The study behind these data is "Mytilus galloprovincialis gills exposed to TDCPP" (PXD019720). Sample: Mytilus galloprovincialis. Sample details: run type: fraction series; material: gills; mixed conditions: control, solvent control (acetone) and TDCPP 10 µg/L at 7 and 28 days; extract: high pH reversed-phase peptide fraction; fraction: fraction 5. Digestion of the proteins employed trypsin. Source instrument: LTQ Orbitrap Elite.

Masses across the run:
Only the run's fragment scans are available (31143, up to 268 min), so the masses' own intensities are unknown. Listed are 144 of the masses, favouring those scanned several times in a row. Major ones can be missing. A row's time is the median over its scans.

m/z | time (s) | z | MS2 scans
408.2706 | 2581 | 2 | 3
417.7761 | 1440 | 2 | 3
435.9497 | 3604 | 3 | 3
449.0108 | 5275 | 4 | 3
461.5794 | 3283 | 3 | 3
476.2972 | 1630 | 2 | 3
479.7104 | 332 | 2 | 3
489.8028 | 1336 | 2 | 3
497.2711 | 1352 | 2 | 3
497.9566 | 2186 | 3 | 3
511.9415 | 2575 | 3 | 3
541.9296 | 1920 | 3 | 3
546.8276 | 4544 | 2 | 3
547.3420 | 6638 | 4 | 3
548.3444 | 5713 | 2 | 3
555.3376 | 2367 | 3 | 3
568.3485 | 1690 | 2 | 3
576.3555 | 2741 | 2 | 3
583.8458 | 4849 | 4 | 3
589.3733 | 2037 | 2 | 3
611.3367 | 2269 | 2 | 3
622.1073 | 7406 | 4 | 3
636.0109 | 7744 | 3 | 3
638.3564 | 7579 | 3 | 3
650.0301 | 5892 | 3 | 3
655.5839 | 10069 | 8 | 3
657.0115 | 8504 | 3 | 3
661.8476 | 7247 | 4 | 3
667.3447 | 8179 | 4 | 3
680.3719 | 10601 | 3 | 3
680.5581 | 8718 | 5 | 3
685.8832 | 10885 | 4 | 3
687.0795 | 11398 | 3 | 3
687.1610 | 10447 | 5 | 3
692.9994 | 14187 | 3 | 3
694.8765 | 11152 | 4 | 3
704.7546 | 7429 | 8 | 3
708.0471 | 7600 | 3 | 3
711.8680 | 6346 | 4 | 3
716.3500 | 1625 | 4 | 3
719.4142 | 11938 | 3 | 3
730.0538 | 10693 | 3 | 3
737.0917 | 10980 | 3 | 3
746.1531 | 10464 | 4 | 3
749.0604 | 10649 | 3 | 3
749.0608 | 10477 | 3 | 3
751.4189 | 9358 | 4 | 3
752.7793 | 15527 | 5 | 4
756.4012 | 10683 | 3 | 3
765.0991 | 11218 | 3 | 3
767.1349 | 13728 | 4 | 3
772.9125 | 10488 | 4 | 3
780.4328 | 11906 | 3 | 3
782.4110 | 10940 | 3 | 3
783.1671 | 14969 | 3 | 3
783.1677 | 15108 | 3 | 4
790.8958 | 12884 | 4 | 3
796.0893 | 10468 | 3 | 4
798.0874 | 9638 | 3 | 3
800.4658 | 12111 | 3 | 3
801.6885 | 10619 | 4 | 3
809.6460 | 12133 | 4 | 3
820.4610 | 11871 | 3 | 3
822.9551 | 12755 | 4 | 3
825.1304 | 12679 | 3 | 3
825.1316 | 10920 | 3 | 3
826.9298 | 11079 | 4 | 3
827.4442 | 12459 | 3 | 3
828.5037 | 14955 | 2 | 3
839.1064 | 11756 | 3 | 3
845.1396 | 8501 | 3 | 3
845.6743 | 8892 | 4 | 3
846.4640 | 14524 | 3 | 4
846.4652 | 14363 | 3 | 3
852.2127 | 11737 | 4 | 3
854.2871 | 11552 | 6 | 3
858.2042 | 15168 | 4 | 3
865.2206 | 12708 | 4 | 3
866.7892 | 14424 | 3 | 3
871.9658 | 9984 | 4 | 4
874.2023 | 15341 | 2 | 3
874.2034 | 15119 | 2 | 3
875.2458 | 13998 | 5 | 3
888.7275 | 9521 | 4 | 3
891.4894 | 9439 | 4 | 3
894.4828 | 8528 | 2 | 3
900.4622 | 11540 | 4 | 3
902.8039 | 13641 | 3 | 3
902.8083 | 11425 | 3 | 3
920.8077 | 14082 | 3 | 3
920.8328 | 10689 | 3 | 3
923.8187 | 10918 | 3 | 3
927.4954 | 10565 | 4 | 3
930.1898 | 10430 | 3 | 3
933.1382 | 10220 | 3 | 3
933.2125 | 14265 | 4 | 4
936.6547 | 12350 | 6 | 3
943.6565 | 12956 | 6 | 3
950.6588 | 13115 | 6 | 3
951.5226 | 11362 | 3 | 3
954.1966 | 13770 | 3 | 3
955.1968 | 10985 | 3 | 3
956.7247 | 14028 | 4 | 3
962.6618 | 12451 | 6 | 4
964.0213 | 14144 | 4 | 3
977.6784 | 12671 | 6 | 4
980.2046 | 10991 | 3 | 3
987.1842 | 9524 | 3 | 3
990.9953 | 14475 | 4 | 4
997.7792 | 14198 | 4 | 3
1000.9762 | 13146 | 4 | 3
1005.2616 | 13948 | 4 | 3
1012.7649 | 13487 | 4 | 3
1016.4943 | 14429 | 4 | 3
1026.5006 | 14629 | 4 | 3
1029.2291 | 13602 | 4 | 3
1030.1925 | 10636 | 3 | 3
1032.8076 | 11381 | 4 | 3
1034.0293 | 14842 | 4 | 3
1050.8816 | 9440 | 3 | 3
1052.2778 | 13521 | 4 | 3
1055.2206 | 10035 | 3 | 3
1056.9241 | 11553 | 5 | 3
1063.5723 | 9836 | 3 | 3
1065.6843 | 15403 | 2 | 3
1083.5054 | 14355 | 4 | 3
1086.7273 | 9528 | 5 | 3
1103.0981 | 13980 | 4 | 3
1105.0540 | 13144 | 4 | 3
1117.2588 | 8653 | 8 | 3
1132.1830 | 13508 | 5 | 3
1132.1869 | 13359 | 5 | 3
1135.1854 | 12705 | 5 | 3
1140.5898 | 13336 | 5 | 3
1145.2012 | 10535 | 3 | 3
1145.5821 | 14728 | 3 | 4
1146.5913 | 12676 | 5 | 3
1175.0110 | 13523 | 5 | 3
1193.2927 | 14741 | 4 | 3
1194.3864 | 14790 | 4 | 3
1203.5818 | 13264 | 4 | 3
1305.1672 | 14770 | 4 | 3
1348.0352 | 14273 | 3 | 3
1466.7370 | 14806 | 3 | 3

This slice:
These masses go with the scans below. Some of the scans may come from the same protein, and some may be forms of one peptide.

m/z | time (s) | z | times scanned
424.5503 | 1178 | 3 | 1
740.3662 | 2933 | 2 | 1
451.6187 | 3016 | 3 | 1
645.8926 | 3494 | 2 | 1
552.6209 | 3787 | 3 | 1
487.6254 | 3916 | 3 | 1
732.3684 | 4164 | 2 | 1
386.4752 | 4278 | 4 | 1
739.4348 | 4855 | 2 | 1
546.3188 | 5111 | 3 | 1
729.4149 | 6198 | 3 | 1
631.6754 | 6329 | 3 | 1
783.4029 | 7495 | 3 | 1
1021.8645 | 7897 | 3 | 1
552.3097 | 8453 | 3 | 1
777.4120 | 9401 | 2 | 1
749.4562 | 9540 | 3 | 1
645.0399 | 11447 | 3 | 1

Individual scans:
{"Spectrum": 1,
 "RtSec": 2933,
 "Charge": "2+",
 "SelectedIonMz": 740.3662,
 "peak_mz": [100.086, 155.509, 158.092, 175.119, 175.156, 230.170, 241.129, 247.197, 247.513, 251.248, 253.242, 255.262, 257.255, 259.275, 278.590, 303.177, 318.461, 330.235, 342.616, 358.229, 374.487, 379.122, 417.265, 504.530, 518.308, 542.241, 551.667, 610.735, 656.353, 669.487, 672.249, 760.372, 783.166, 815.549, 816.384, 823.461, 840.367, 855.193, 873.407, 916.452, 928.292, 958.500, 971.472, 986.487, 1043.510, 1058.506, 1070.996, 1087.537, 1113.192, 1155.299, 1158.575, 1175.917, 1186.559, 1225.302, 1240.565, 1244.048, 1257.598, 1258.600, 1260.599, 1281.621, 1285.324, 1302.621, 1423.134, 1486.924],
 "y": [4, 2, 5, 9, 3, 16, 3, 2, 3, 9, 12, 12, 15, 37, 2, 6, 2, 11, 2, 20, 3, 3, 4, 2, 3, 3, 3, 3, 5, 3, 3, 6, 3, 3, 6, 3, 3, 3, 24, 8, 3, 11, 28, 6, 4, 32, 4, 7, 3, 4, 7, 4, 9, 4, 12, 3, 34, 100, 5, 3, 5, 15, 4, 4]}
Ions assigned: {"y1-NH3": 158.092, "y1": 175.119, "whole tag": 230.170, "a1": 330.235, "b1": 358.229, "a2": 417.265, "b4": 656.353, "y7-CH4SO": 760.372, "b5": 816.384, "b6": 873.407, "a7": 958.500, "y9-CH4SO": 971.472, "b7": 986.487, "y10-CH4SO": 1058.506, "b8": 1087.537, "b9": 1158.575}
Match: [+229.1629]-QSPNC[+57.0215]GLTAM[+15.9949]R
Chance of being right: 99%
Protein: Uncharacterized protein (MGAL_10B030133, A0A8B6GHG6)

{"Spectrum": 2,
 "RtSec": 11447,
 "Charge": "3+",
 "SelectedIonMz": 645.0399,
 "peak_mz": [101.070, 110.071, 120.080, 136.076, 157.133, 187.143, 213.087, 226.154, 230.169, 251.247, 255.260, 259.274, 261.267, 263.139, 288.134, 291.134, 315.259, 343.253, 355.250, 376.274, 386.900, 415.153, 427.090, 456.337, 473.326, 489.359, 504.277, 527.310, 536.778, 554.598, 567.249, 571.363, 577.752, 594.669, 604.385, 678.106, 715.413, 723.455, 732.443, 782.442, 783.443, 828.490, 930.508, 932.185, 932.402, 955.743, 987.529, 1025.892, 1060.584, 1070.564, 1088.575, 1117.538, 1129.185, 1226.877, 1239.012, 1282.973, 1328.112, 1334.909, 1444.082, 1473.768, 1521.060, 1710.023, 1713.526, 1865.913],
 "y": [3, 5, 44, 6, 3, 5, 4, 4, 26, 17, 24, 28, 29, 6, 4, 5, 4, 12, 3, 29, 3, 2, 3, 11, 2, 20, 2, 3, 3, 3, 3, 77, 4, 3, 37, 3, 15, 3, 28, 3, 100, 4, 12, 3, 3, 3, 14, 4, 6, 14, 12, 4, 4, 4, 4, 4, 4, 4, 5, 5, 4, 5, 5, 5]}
Ions assigned: {"imm Q": 101.070, "imm F": 120.080, "int DP": 213.087, "whole tag": 230.169, "a1": 315.259, "b1": 343.253, "y1": 376.274, "b2": 456.337, "y2": 489.359, "b3": 571.363, "y3": 604.385, "y4-NH3": 715.413, "y4": 732.443, "b5": 783.443, "b6": 930.508, "b7": 987.529, "a8": 1060.584, "b8-H2O": 1070.564, "b8": 1088.575}
Match: [+229.1629]-LIDPDFGTLQDLK[+229.1629]
Chance of being right: 99%
Protein: Solute carrier family 3 (Neutral and basic amino acid transporter), member 1 (MGAL_10B058189, A0A8B6GU17)

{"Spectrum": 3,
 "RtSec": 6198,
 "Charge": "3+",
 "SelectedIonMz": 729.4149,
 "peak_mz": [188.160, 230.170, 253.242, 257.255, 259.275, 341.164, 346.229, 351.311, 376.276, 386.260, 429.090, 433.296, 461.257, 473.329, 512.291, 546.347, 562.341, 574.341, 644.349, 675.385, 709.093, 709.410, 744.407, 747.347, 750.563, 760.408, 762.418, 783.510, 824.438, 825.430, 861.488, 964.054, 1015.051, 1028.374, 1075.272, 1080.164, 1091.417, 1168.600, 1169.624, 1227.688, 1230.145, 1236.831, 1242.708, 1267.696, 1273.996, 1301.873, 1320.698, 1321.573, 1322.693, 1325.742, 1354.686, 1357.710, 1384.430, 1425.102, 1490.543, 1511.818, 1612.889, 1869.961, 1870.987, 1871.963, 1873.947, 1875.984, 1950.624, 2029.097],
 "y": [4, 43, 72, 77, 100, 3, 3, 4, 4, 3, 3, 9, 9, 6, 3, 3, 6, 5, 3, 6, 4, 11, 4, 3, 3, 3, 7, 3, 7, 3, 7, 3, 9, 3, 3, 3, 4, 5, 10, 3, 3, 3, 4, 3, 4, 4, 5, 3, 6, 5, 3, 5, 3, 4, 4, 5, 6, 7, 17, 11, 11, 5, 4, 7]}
Ions assigned: {"whole tag": 230.170, "a2": 346.229, "y1": 376.276, "y2": 433.296, "b3": 461.257, "a4": 546.347, "y3": 562.341, "b4": 574.341, "b5": 675.385, "y4": 709.410, "b6-H2O": 744.407, "b6": 762.418, "y5": 824.438, "b7": 861.488, "y8": 1325.742, "y11": 1612.889}
Match: [+229.1629]-GSSLTSVGSK[+229.1629]DFEGK[+229.1629]
Chance of being right: 99%
Protein: NADH dehydrogenase (Ubiquinone) Fe-S protein 6 (MGAL_10B018221, A0A8B6BV15)

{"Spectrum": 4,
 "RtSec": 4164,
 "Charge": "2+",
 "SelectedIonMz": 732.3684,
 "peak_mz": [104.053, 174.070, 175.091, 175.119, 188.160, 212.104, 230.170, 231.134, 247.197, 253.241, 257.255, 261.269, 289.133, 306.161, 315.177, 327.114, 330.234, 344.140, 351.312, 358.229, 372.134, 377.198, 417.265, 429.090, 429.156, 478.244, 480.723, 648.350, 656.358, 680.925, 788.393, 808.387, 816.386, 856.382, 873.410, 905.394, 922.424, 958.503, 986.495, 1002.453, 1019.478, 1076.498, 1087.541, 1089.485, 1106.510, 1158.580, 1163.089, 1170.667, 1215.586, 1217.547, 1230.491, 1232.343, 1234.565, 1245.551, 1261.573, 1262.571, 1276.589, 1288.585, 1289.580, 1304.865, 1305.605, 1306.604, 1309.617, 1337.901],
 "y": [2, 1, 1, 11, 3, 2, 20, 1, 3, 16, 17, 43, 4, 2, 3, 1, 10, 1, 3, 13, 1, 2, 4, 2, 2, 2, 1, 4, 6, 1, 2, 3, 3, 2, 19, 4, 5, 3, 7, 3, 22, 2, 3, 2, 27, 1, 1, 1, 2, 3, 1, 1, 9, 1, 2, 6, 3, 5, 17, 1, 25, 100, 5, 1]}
Relative to scan 1, the neutral mass is about 16.00 Da lighter. The peaks in common include scan 1's b1, b4, b5, b6, b7, b8, b9 and y1.
Ions assigned: {"imm M": 104.053, "y1": 175.119, "whole tag": 230.170, "y2-NH3": 289.133, "y2": 306.161, "a1": 330.234, "b1": 358.229, "int PNC[+57.0215]": 372.134, "y3": 377.198, "a2": 417.265, "int PNC[+57.0215]G": 429.156, "y4": 478.244, "y6": 648.350, "b4": 656.358, "a5": 788.393, "y7": 808.387, "b5": 816.386, "b6-NH3": 856.382, "b6": 873.410, "y8-NH3": 905.394, "y8": 922.424, "a7": 958.503, "b7": 986.495, "y9-NH3": 1002.453, "y9": 1019.478, "b8": 1087.541, "y10-NH3": 1089.485, "y10": 1106.510, "b9": 1158.580}
Match: [+229.1629]-QSPNC[+57.0215]GLTAMR
Chance of being right: 99%
Protein: Uncharacterized protein (MGAL_10B030133, A0A8B6GHG6)

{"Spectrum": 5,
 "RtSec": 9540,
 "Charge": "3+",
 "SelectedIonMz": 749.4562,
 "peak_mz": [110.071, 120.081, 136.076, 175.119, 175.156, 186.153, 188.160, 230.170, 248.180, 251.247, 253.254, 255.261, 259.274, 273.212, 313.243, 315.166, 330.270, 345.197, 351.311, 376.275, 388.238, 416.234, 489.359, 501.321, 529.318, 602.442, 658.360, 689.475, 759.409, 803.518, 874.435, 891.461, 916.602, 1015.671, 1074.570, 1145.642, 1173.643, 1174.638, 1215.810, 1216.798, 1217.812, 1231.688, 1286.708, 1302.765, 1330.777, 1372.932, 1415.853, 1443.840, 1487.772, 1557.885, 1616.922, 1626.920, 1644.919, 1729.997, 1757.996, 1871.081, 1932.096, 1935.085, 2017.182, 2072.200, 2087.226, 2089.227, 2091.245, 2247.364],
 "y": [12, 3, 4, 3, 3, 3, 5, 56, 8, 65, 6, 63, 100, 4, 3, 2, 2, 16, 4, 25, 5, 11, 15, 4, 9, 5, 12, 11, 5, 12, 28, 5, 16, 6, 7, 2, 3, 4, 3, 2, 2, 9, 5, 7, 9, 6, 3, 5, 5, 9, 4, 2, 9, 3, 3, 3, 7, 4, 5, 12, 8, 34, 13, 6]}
Ions assigned: {"whole tag": 230.170, "int LNS": 315.166, "b1": 345.197, "y1": 376.275, "a2": 388.238, "b2": 416.234, "y2": 489.359, "a3": 501.321, "b3": 529.318, "y3": 602.442, "b4": 658.360, "y4": 689.475, "b5": 759.409, "y5": 803.518, "b6": 874.435, "y6": 916.602, "y7": 1015.671, "b7": 1231.688, "y8": 1372.932, "a9": 1415.853, "b9": 1443.840, "b10": 1557.885, "a11": 1616.922, "b11-H2O": 1626.920, "b11": 1644.919, "a12": 1729.997, "b12": 1757.996, "b13": 1871.081}
Match: [+229.1629]-DALETDK[+229.1629]VLNSIIK[+229.1629]
Chance of being right: 99%
Protein: Luciferin 4-monooxygenase (MGAL_10B089399, A0A8B6FHM2)

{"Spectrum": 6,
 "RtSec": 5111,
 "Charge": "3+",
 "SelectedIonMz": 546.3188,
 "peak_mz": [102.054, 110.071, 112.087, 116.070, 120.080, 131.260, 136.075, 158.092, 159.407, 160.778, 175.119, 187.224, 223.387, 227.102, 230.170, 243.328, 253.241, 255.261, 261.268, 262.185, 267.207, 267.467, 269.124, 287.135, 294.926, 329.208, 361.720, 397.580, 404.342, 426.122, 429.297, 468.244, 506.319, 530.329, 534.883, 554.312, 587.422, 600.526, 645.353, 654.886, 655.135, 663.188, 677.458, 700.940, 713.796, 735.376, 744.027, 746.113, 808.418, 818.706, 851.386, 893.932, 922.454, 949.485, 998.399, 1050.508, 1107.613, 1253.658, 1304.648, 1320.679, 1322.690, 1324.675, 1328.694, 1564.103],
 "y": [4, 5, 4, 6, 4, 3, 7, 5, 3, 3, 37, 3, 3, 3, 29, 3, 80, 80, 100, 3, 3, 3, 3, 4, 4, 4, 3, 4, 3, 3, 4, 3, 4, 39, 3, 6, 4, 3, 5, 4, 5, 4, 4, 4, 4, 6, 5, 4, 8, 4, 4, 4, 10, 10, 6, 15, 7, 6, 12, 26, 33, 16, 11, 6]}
Ions assigned: {"imm E": 102.054, "imm R-NH3": 112.087, "imm Y": 136.075, "y1-NH3": 158.092, "y1": 175.119, "whole tag": 230.170, "y2-NH3": 287.135, "y4": 530.329, "b5++": 554.312, "b1": 587.422, "y5": 645.353, "y6": 808.418, "y7": 922.454, "y8": 1050.508, "b5": 1107.613}
Match: [+229.1629]-K[+229.1629]QNYDLLER
Chance of being right: 99%
Protein: Rootletin (MGAL_10B000947, A0A8B6DRF6)

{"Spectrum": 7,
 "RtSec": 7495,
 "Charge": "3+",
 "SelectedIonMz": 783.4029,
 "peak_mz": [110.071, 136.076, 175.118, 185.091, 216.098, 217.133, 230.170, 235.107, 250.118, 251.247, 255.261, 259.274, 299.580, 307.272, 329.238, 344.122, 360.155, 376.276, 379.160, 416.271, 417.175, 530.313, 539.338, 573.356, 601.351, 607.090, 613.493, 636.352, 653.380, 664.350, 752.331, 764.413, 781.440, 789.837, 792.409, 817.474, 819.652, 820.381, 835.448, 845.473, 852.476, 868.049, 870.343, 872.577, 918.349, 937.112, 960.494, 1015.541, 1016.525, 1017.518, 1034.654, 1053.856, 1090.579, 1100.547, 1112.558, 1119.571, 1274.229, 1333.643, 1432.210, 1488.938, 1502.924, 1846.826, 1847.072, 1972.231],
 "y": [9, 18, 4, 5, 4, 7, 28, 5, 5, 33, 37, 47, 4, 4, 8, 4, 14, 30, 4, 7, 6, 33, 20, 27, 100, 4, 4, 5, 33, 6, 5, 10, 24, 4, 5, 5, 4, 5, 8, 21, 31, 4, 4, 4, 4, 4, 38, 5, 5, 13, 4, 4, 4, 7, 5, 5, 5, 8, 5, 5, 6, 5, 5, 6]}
Ions assigned: {"imm Y": 136.076, "int TN": 216.098, "whole tag": 230.170, "int YA": 235.107, "b1": 329.238, "int PFD": 360.155, "y1": 376.276, "int TNY": 379.160, "b2": 416.271, "int PFDG": 417.175, "b3": 530.313, "y2": 539.338, "a4": 573.356, "b4": 601.351, "y3-NH3": 636.352, "y3": 653.380, "y4-NH3": 764.413, "y4": 781.440, "a6": 817.474, "y5-NH3": 835.448, "b6": 845.473, "y5": 852.476, "b7": 960.494, "y6": 1015.541, "b8": 1017.518, "b9-H2O": 1100.547, "y7-NH3": 1112.558}
Match: [+229.1629]-VSNAPFDGTTNYAQNYK[+229.1629]
Chance of being right: 99%
Protein: Uncharacterized protein (MGAL_10B021404, A0A8B6H4Z9)

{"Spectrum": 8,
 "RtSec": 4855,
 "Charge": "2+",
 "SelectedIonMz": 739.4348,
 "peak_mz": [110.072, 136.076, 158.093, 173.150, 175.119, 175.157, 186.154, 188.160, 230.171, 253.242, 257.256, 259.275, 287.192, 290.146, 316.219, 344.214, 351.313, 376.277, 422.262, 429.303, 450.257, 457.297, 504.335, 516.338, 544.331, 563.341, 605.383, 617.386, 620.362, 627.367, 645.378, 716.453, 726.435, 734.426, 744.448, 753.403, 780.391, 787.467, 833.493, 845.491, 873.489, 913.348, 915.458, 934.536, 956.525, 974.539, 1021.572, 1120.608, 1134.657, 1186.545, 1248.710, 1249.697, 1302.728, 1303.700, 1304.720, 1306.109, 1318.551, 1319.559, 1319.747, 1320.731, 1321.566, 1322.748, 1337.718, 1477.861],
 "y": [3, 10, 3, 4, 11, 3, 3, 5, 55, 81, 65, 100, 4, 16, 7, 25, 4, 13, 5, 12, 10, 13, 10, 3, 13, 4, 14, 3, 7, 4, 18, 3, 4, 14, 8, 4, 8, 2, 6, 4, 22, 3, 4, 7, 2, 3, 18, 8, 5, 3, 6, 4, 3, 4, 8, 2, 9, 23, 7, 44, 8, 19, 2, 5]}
Ions assigned: {"whole tag": 230.171, "a1": 316.219, "b1": 344.214, "y1": 376.277, "a2": 429.303, "b2": 457.297, "y2": 504.335, "a3": 516.338, "b3": 544.331, "y3": 605.383, "a4": 617.386, "b4-H2O": 627.367, "b4": 645.378, "a5": 716.453, "b5-H2O": 726.435, "y4": 734.426, "b5": 744.448, "y5": 833.493, "a6": 845.491, "b6": 873.489, "y6": 934.536, "b7-H2O": 956.525, "b7": 974.539, "y7": 1021.572, "y8": 1134.657, "parent": 1477.861}
Match: [+229.1629]-NLSTVETQK[+229.1629]
Chance of being right: 99%
Protein: Rootletin (MGAL_10B000947, A0A8B6DRF6)

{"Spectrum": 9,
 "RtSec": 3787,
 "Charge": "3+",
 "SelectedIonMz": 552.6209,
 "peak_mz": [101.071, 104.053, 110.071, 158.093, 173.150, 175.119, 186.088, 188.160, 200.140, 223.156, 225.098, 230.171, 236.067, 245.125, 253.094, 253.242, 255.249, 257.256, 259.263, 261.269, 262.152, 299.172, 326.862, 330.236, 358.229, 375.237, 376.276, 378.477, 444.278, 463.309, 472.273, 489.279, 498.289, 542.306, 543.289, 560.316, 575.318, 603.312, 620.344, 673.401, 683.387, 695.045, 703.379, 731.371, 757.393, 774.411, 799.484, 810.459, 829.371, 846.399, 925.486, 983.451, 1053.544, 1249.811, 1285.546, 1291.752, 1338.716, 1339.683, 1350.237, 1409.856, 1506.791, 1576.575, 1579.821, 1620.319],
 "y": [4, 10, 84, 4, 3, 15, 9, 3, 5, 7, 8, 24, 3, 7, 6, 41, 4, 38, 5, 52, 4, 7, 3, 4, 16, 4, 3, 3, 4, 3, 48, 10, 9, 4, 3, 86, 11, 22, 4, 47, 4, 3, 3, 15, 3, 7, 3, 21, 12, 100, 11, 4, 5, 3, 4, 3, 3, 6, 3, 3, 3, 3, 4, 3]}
Ions assigned: {"imm Q": 101.071, "imm M": 104.053, "imm H": 110.071, "y1-NH3": 158.093, "y1": 175.119, "int AN": 186.088, "int DH-CO": 225.098, "whole tag": 230.171, "y2-NH3": 245.125, "int DH": 253.094, "y2": 262.152, "int IAN": 299.172, "a1": 330.236, "b1": 358.229, "y3": 375.237, "a2": 444.278, "b2": 472.273, "y4": 489.279, "y5-H2O": 542.306, "y5-NH3": 543.289, "y5": 560.316, "a3": 575.318, "b3": 603.312, "y6": 673.401, "a4": 703.379, "b4": 731.371, "y7": 810.459, "b5-NH3": 829.371, "b5": 846.399, "y8": 925.486, "b6": 983.451, "y9": 1053.544}
Match: [+229.1629]-QNMQDHIANISR
Chance of being right: 99%
Protein: Rootletin (MGAL_10B000947, A0A8B6DRF6)

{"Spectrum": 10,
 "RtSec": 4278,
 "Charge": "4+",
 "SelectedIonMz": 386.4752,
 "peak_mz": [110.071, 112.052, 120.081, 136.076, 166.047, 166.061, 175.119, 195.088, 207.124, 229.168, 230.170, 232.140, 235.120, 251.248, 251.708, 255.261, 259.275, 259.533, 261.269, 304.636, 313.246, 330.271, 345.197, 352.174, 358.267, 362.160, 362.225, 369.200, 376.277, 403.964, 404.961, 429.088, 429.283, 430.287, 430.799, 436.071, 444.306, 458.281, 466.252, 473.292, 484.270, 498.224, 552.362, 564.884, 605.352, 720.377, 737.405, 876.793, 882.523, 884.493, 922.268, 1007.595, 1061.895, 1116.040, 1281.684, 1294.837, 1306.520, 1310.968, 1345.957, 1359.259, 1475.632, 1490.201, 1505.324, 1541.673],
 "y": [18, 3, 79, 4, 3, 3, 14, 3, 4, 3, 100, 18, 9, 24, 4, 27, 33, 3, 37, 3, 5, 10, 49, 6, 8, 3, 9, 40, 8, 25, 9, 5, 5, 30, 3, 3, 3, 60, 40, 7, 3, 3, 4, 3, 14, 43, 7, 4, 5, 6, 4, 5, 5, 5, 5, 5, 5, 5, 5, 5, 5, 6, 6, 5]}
Ions assigned: {"imm H": 110.071, "imm F": 120.081, "y1": 175.119, "int HG": 195.088, "int PH-CO": 207.124, "whole tag": 230.170, "y2": 232.140, "int PH": 235.120, "b1": 345.197, "y3-NH3": 352.174, "y3": 369.200, "a2": 430.287, "b2": 458.281, "y4": 466.252, "int DK[+229.1629]": 473.292, "b3": 605.352, "b4": 720.377}
Match: [+229.1629]-DIFDK[+229.1629]PHGR
Chance of being right: 99%
Protein: Protein fantom (MGAL_10B072550, A0A8B6C3X4)

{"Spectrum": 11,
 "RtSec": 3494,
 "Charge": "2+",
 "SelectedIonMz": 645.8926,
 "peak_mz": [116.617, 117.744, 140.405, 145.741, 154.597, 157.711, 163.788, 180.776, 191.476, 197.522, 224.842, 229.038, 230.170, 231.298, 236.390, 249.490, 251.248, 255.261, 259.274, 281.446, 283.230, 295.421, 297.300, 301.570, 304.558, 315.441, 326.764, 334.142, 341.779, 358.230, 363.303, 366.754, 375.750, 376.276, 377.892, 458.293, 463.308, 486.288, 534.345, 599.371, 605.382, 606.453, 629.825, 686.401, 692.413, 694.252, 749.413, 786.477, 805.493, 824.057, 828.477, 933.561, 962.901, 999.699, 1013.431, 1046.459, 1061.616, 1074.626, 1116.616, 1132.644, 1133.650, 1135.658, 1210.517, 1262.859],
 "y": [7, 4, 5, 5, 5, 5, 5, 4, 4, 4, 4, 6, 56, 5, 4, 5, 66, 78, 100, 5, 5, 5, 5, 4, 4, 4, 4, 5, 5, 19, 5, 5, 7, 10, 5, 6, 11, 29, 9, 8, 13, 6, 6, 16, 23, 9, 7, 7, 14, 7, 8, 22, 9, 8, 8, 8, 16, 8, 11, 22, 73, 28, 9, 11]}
Ions assigned: {"whole tag": 230.170, "b1": 358.230, "y1": 376.276, "a2": 458.293, "y2": 463.308, "b2": 486.288, "y3": 534.345, "b3": 599.371, "y4": 605.382, "b4": 686.401, "y5": 692.413, "y6": 805.493, "b6": 828.477, "y7": 933.561}
Match: [+229.1629]-QQLSAASK[+229.1629]
Chance of being right: 99%
Protein: Protein fantom (MGAL_10B072550, A0A8B6C3X4)

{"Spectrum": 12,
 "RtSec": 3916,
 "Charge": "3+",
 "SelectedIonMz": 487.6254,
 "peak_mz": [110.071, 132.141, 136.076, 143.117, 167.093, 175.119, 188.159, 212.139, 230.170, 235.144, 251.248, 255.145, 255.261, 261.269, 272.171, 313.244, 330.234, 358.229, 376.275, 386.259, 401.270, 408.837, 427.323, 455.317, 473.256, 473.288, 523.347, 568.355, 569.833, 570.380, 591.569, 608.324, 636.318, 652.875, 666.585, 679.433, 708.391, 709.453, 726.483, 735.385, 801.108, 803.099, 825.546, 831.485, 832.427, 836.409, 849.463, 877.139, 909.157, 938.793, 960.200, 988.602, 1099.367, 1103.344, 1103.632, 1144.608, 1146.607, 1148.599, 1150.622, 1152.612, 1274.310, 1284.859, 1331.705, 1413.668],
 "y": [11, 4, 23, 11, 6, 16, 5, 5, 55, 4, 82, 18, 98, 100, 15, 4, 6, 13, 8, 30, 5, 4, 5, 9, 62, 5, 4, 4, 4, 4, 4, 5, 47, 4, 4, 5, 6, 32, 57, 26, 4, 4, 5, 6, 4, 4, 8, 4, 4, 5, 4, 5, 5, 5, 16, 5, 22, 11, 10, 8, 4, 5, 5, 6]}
Ions assigned: {"imm Y": 136.076, "y1": 175.119, "whole tag": 230.170, "y2-NH3": 255.145, "y2": 272.171, "a1": 330.234, "b1": 358.229, "b2": 473.256, "a3": 608.324, "b3": 636.318, "y4-NH3": 709.453, "y4": 726.483, "b4": 735.385, "y5": 825.546, "b5": 832.427, "y6": 988.602, "y7": 1103.632}
Match: [+229.1629]-QDYVPK[+229.1629]PR
Chance of being right: 99%
Protein: Uncharacterized protein (MGAL_10B021404, A0A8B6H4Z9)

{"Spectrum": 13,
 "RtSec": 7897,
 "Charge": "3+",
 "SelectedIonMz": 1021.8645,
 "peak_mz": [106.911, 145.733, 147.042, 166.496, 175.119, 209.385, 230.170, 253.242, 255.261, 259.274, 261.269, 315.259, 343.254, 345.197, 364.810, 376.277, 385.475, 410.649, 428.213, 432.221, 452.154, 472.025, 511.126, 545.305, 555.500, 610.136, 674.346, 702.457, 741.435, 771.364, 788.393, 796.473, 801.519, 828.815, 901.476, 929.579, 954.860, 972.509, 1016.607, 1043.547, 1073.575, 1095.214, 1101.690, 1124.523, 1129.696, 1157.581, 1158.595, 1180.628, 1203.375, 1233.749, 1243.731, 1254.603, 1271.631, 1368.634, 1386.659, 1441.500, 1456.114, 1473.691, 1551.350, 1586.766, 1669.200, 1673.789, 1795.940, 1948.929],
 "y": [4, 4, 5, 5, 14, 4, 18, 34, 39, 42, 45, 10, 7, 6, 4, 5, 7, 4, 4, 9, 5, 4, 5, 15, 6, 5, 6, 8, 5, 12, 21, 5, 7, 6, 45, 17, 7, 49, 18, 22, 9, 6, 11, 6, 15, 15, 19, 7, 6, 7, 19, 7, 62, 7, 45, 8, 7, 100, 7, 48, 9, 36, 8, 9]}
Ions assigned: {"y1": 175.119, "whole tag": 230.170, "b1": 345.197, "int ALNE": 428.213, "y3": 432.221, "y4": 545.305, "y5": 674.346, "b2": 702.457, "y6-NH3": 771.364, "y6": 788.393, "b3": 801.519, "y7": 901.476, "b4": 929.579, "y8": 972.509, "b5": 1016.607, "y9": 1043.547, "b6": 1129.696, "y10": 1157.581, "y10 isotope": 1158.595, "b7": 1243.731, "y11-NH3": 1254.603, "y11": 1271.631, "y12-H2O": 1368.634, "y12": 1386.659, "y13": 1473.691, "y14": 1586.766, "y15": 1673.789}
Match: [+229.1629]-DK[+229.1629]VQSLNM[+15.9949]SLSDNNAALNELQER
Chance of being right: 99%
Protein: Rootletin (MGAL_10B000947, A0A8B6DRF6)

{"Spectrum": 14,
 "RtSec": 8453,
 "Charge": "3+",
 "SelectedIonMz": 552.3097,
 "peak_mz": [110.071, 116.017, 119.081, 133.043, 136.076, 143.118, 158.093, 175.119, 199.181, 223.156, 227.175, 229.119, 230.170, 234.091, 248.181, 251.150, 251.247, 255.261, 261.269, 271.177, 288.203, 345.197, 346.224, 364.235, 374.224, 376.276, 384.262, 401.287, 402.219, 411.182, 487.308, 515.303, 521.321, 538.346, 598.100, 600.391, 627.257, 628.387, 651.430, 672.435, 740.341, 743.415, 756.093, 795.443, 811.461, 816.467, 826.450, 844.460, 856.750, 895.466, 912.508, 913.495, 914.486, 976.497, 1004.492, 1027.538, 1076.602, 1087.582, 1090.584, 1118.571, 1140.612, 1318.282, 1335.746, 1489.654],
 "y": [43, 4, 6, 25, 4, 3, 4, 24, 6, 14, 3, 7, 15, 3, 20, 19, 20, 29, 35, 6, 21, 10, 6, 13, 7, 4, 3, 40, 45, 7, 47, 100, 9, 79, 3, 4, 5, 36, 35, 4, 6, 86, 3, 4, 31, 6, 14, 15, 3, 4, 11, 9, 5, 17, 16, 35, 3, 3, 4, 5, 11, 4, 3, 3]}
Ions assigned: {"imm H": 110.071, "imm C(cam)": 133.043, "y1-NH3": 158.093, "y1": 175.119, "int IL-CO": 199.181, "int LH-CO": 223.156, "int IL": 227.175, "int LD": 229.119, "whole tag": 230.170, "int LH": 251.150, "y2-NH3": 271.177, "y2": 288.203, "b1": 345.197, "int LHL": 364.235, "a2": 374.224, "y3-NH3": 384.262, "y3": 401.287, "b2": 402.219, "int C[+57.0215]LH": 411.182, "a3": 487.308, "b3": 515.303, "y4-NH3": 521.321, "y4": 538.346, "a4": 600.391, "b4": 628.387, "y5": 651.430, "b5": 743.415, "y6": 811.461, "a6": 816.467, "b6-H2O": 826.450, "b6": 844.460, "y7": 912.508, "a7": 976.497, "b7": 1004.492, "y8": 1027.538, "y9": 1140.612}
Match: [+229.1629]-DGILDTC[+57.0215]LHLIR
Chance of being right: 99%
Protein: protein-glutamine gamma-glutamyltransferase (MGAL_10B067886, A0A8B6FD26)

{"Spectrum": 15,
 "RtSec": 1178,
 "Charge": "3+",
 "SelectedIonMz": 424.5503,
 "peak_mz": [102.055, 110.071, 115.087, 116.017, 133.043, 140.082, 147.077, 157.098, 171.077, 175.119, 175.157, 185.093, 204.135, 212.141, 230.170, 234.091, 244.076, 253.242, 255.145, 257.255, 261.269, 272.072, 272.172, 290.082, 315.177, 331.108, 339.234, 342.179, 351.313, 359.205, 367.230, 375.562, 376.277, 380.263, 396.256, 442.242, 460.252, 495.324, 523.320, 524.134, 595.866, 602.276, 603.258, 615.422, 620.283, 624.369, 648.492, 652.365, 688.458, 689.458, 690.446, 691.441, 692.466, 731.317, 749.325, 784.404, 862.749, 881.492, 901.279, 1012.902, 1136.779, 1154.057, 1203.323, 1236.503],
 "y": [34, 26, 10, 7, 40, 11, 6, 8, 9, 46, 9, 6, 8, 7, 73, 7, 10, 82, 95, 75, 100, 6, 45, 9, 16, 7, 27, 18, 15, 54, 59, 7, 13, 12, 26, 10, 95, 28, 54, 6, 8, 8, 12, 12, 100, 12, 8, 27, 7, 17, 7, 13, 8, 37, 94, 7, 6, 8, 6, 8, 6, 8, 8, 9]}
Ions assigned: {"imm E": 102.055, "imm H": 110.071, "imm C(cam)": 133.043, "int GV": 157.098, "y1": 175.119, "int SP": 185.093, "whole tag": 230.170, "y2-NH3": 255.145, "int EC[+57.0215]-H2O": 272.072, "y2": 272.172, "int EC[+57.0215]": 290.082, "a1": 339.234, "y3-NH3": 342.179, "y3": 359.205, "b1": 367.230, "a2": 396.256, "y4-H2O": 442.242, "y4": 460.252, "a3": 495.324, "b3": 523.320, "y5-H2O": 602.276, "y5-NH3": 603.258, "y5": 620.283, "a4": 624.369, "b4": 652.365, "y6-H2O": 731.317, "y6": 749.325}
Match: [+229.1629]-HGVEC[+57.0215]TSPR
Chance of being right: 99%
Protein: Lysyl-tRNA synthetase, class II (MGAL_10B014535, A0A8B6DHK3)

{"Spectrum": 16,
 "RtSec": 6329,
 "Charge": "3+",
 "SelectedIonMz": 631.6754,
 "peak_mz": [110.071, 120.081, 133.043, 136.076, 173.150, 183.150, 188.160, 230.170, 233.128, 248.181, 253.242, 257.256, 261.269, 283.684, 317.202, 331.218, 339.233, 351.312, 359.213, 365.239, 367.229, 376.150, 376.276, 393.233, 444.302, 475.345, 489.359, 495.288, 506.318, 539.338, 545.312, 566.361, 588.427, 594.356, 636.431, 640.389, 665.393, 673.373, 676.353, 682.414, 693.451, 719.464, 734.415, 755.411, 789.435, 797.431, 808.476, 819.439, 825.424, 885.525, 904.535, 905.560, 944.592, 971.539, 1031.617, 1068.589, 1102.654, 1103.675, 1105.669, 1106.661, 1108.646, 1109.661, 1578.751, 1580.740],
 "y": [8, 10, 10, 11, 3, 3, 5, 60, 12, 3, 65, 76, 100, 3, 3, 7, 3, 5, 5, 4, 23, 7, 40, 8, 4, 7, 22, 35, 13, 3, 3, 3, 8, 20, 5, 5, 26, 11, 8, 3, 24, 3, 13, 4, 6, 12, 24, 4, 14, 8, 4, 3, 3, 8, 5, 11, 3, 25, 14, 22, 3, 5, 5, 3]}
Ions assigned: {"imm H": 110.071, "imm F": 120.081, "imm C(cam)": 133.043, "imm Y": 136.076, "whole tag": 230.170, "a1": 339.233, "b1": 367.229, "int PYN[+0.9840]": 376.150, "y1": 376.276, "y2": 489.359, "b2": 495.288, "a3": 566.361, "b3": 594.356, "y3": 636.431, "b4": 665.393, "y4": 693.451, "a5": 797.431, "y5": 808.476, "b5": 825.424, "y6": 971.539, "y7": 1068.589}
Match: [+229.1629]-HQVAC[+57.0215]PYN[+0.9840]GFLK[+229.1629]
Chance of being right: 99%
Protein: Uncharacterized protein (MGAL_10B030133, A0A8B6GHG6)

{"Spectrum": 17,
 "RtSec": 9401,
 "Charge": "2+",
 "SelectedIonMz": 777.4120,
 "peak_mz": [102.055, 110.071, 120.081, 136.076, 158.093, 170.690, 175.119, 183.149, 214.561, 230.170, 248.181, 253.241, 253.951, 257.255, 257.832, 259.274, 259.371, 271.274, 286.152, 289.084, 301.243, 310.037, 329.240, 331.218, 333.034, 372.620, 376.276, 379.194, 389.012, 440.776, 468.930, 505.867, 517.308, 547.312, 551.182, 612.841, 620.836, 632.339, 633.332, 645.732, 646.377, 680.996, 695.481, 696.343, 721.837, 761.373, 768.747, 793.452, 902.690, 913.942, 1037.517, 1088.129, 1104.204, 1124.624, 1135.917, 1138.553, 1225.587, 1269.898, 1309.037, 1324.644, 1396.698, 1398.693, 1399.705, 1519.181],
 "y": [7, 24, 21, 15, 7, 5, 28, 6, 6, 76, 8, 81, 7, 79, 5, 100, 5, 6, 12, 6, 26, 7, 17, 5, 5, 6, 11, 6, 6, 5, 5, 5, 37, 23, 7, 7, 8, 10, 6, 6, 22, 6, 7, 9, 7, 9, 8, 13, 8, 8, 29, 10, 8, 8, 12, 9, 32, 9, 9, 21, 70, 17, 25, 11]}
Ions assigned: {"imm E": 102.055, "imm F": 120.081, "y1-NH3": 158.093, "y1": 175.119, "whole tag": 230.170, "y2-NH3": 286.152, "a1": 301.243, "b1": 329.240, "y4": 517.308, "b3": 547.312, "y5": 632.339, "b4": 646.377, "y6": 761.373, "b5": 793.452, "b7": 1037.517, "b8": 1138.553, "y10": 1225.587}
Match: [+229.1629]-VMSVFEDTIQR
Chance of being right: 95%
Protein: Dynein regulatory complex protein 10 (MGAL_10B024129, A0A8B6FYM7)

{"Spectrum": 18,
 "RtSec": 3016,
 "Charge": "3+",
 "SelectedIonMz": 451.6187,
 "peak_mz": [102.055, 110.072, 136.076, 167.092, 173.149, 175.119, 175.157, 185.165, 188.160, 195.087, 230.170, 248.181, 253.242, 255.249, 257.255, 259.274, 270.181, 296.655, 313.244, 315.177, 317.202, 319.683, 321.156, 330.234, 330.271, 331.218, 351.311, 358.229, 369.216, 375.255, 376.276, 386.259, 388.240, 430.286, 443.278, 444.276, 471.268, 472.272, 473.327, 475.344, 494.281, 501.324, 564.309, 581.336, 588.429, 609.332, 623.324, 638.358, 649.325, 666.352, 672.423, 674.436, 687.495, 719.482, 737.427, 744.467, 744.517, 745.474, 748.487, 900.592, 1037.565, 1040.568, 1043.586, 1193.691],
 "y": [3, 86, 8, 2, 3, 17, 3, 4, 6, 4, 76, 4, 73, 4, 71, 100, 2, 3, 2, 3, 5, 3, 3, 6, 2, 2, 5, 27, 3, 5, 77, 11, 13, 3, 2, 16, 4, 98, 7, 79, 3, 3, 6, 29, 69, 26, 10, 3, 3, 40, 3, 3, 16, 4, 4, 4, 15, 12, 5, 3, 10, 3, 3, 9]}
Ions assigned: {"imm H": 110.072, "int HG-CO": 167.092, "int HG": 195.087, "whole tag": 230.170, "int GVL": 270.181, "b3-NH3++": 296.655, "a1": 330.234, "b1": 358.229, "y1": 376.276, "a2": 444.276, "b2": 472.272, "y2": 475.344, "a3": 581.336, "y3": 588.429, "b3": 609.332, "a4": 638.358, "b4-NH3": 649.325, "b4": 666.352, "y4": 687.495, "y5": 744.517}
Match: [+229.1629]-QNHGVLVK[+229.1629]
Chance of being right: 99%
Protein: Rootletin (MGAL_10B000947, A0A8B6DRF6)

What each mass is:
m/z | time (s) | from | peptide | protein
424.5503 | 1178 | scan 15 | [+229.1629]-HGVEC[+57.0215]TSPR | Lysyl-tRNA synthetase, class II (A0A8B6DHK3)
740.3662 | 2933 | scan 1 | [+229.1629]-QSPNC[+57.0215]GLTAM[+15.9949]R | Uncharacterized protein (A0A8B6GHG6)
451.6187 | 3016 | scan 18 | [+229.1629]-QNHGVLVK[+229.1629] | Rootletin (A0A8B6DRF6)
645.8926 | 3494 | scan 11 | [+229.1629]-QQLSAASK[+229.1629] | Protein fantom (A0A8B6C3X4)
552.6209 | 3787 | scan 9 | [+229.1629]-QNMQDHIANISR | Rootletin (A0A8B6DRF6)
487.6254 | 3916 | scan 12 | [+229.1629]-QDYVPK[+229.1629]PR | Uncharacterized protein (A0A8B6H4Z9)
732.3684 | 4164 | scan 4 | [+229.1629]-QSPNC[+57.0215]GLTAMR | Uncharacterized protein (A0A8B6GHG6)
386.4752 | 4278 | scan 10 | [+229.1629]-DIFDK[+229.1629]PHGR | Protein fantom (A0A8B6C3X4)
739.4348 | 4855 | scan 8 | [+229.1629]-NLSTVETQK[+229.1629] | Rootletin (A0A8B6DRF6)
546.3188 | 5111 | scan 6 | [+229.1629]-K[+229.1629]QNYDLLER | Rootletin (A0A8B6DRF6)
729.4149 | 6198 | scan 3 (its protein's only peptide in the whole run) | [+229.1629]-GSSLTSVGSK[+229.1629]DFEGK[+229.1629] | NADH dehydrogenase (Ubiquinone) Fe-S protein 6 (A0A8B6BV15) (rests on one peptide)
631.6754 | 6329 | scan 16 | [+229.1629]-HQVAC[+57.0215]PYN[+0.9840]GFLK[+229.1629] | Uncharacterized protein (A0A8B6GHG6)
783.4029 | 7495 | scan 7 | [+229.1629]-VSNAPFDGTTNYAQNYK[+229.1629] | Uncharacterized protein (A0A8B6H4Z9)
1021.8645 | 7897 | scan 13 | [+229.1629]-DK[+229.1629]VQSLNM[+15.9949]SLSDNNAALNELQER | Rootletin (A0A8B6DRF6)
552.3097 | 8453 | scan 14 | [+229.1629]-DGILDTC[+57.0215]LHLIR | protein-glutamine gamma-glutamyltransferase (A0A8B6FD26)
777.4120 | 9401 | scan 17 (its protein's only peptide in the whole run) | [+229.1629]-VMSVFEDTIQR | Dynein regulatory complex protein 10 (A0A8B6FYM7) (rests on one peptide)
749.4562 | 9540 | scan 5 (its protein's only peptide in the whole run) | [+229.1629]-DALETDK[+229.1629]VLNSIIK[+229.1629] | Luciferin 4-monooxygenase (A0A8B6FHM2) (rests on one peptide)
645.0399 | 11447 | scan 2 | [+229.1629]-LIDPDFGTLQDLK[+229.1629] | Solute carrier family 3 (Neutral and basic amino acid transporter), member 1 (A0A8B6GU17)

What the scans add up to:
- Scans 1, 4 and 16: 2 peptides of Uncharacterized protein (MGAL_10B030133, A0A8B6GHG6). These scans cover residues 76-86 and 137-148 of its 237 residues.
- Scans 6, 8, 9, 13 and 18: 5 peptides of Rootletin (MGAL_10B000947, A0A8B6DRF6). These scans cover residues 55-77, 111-119, 143-150 and 170-190 of its 210 residues.
- Scans 7 and 12: 2 peptides of Uncharacterized protein (MGAL_10B021404, A0A8B6H4Z9). These scans cover residues 326-342 and 406-413 of its 449 residues.
- Scans 10 and 11: 2 peptides of Protein fantom (MGAL_10B072550, A0A8B6C3X4). These scans cover residues 125-132 and 695-703 of its 1366 residues.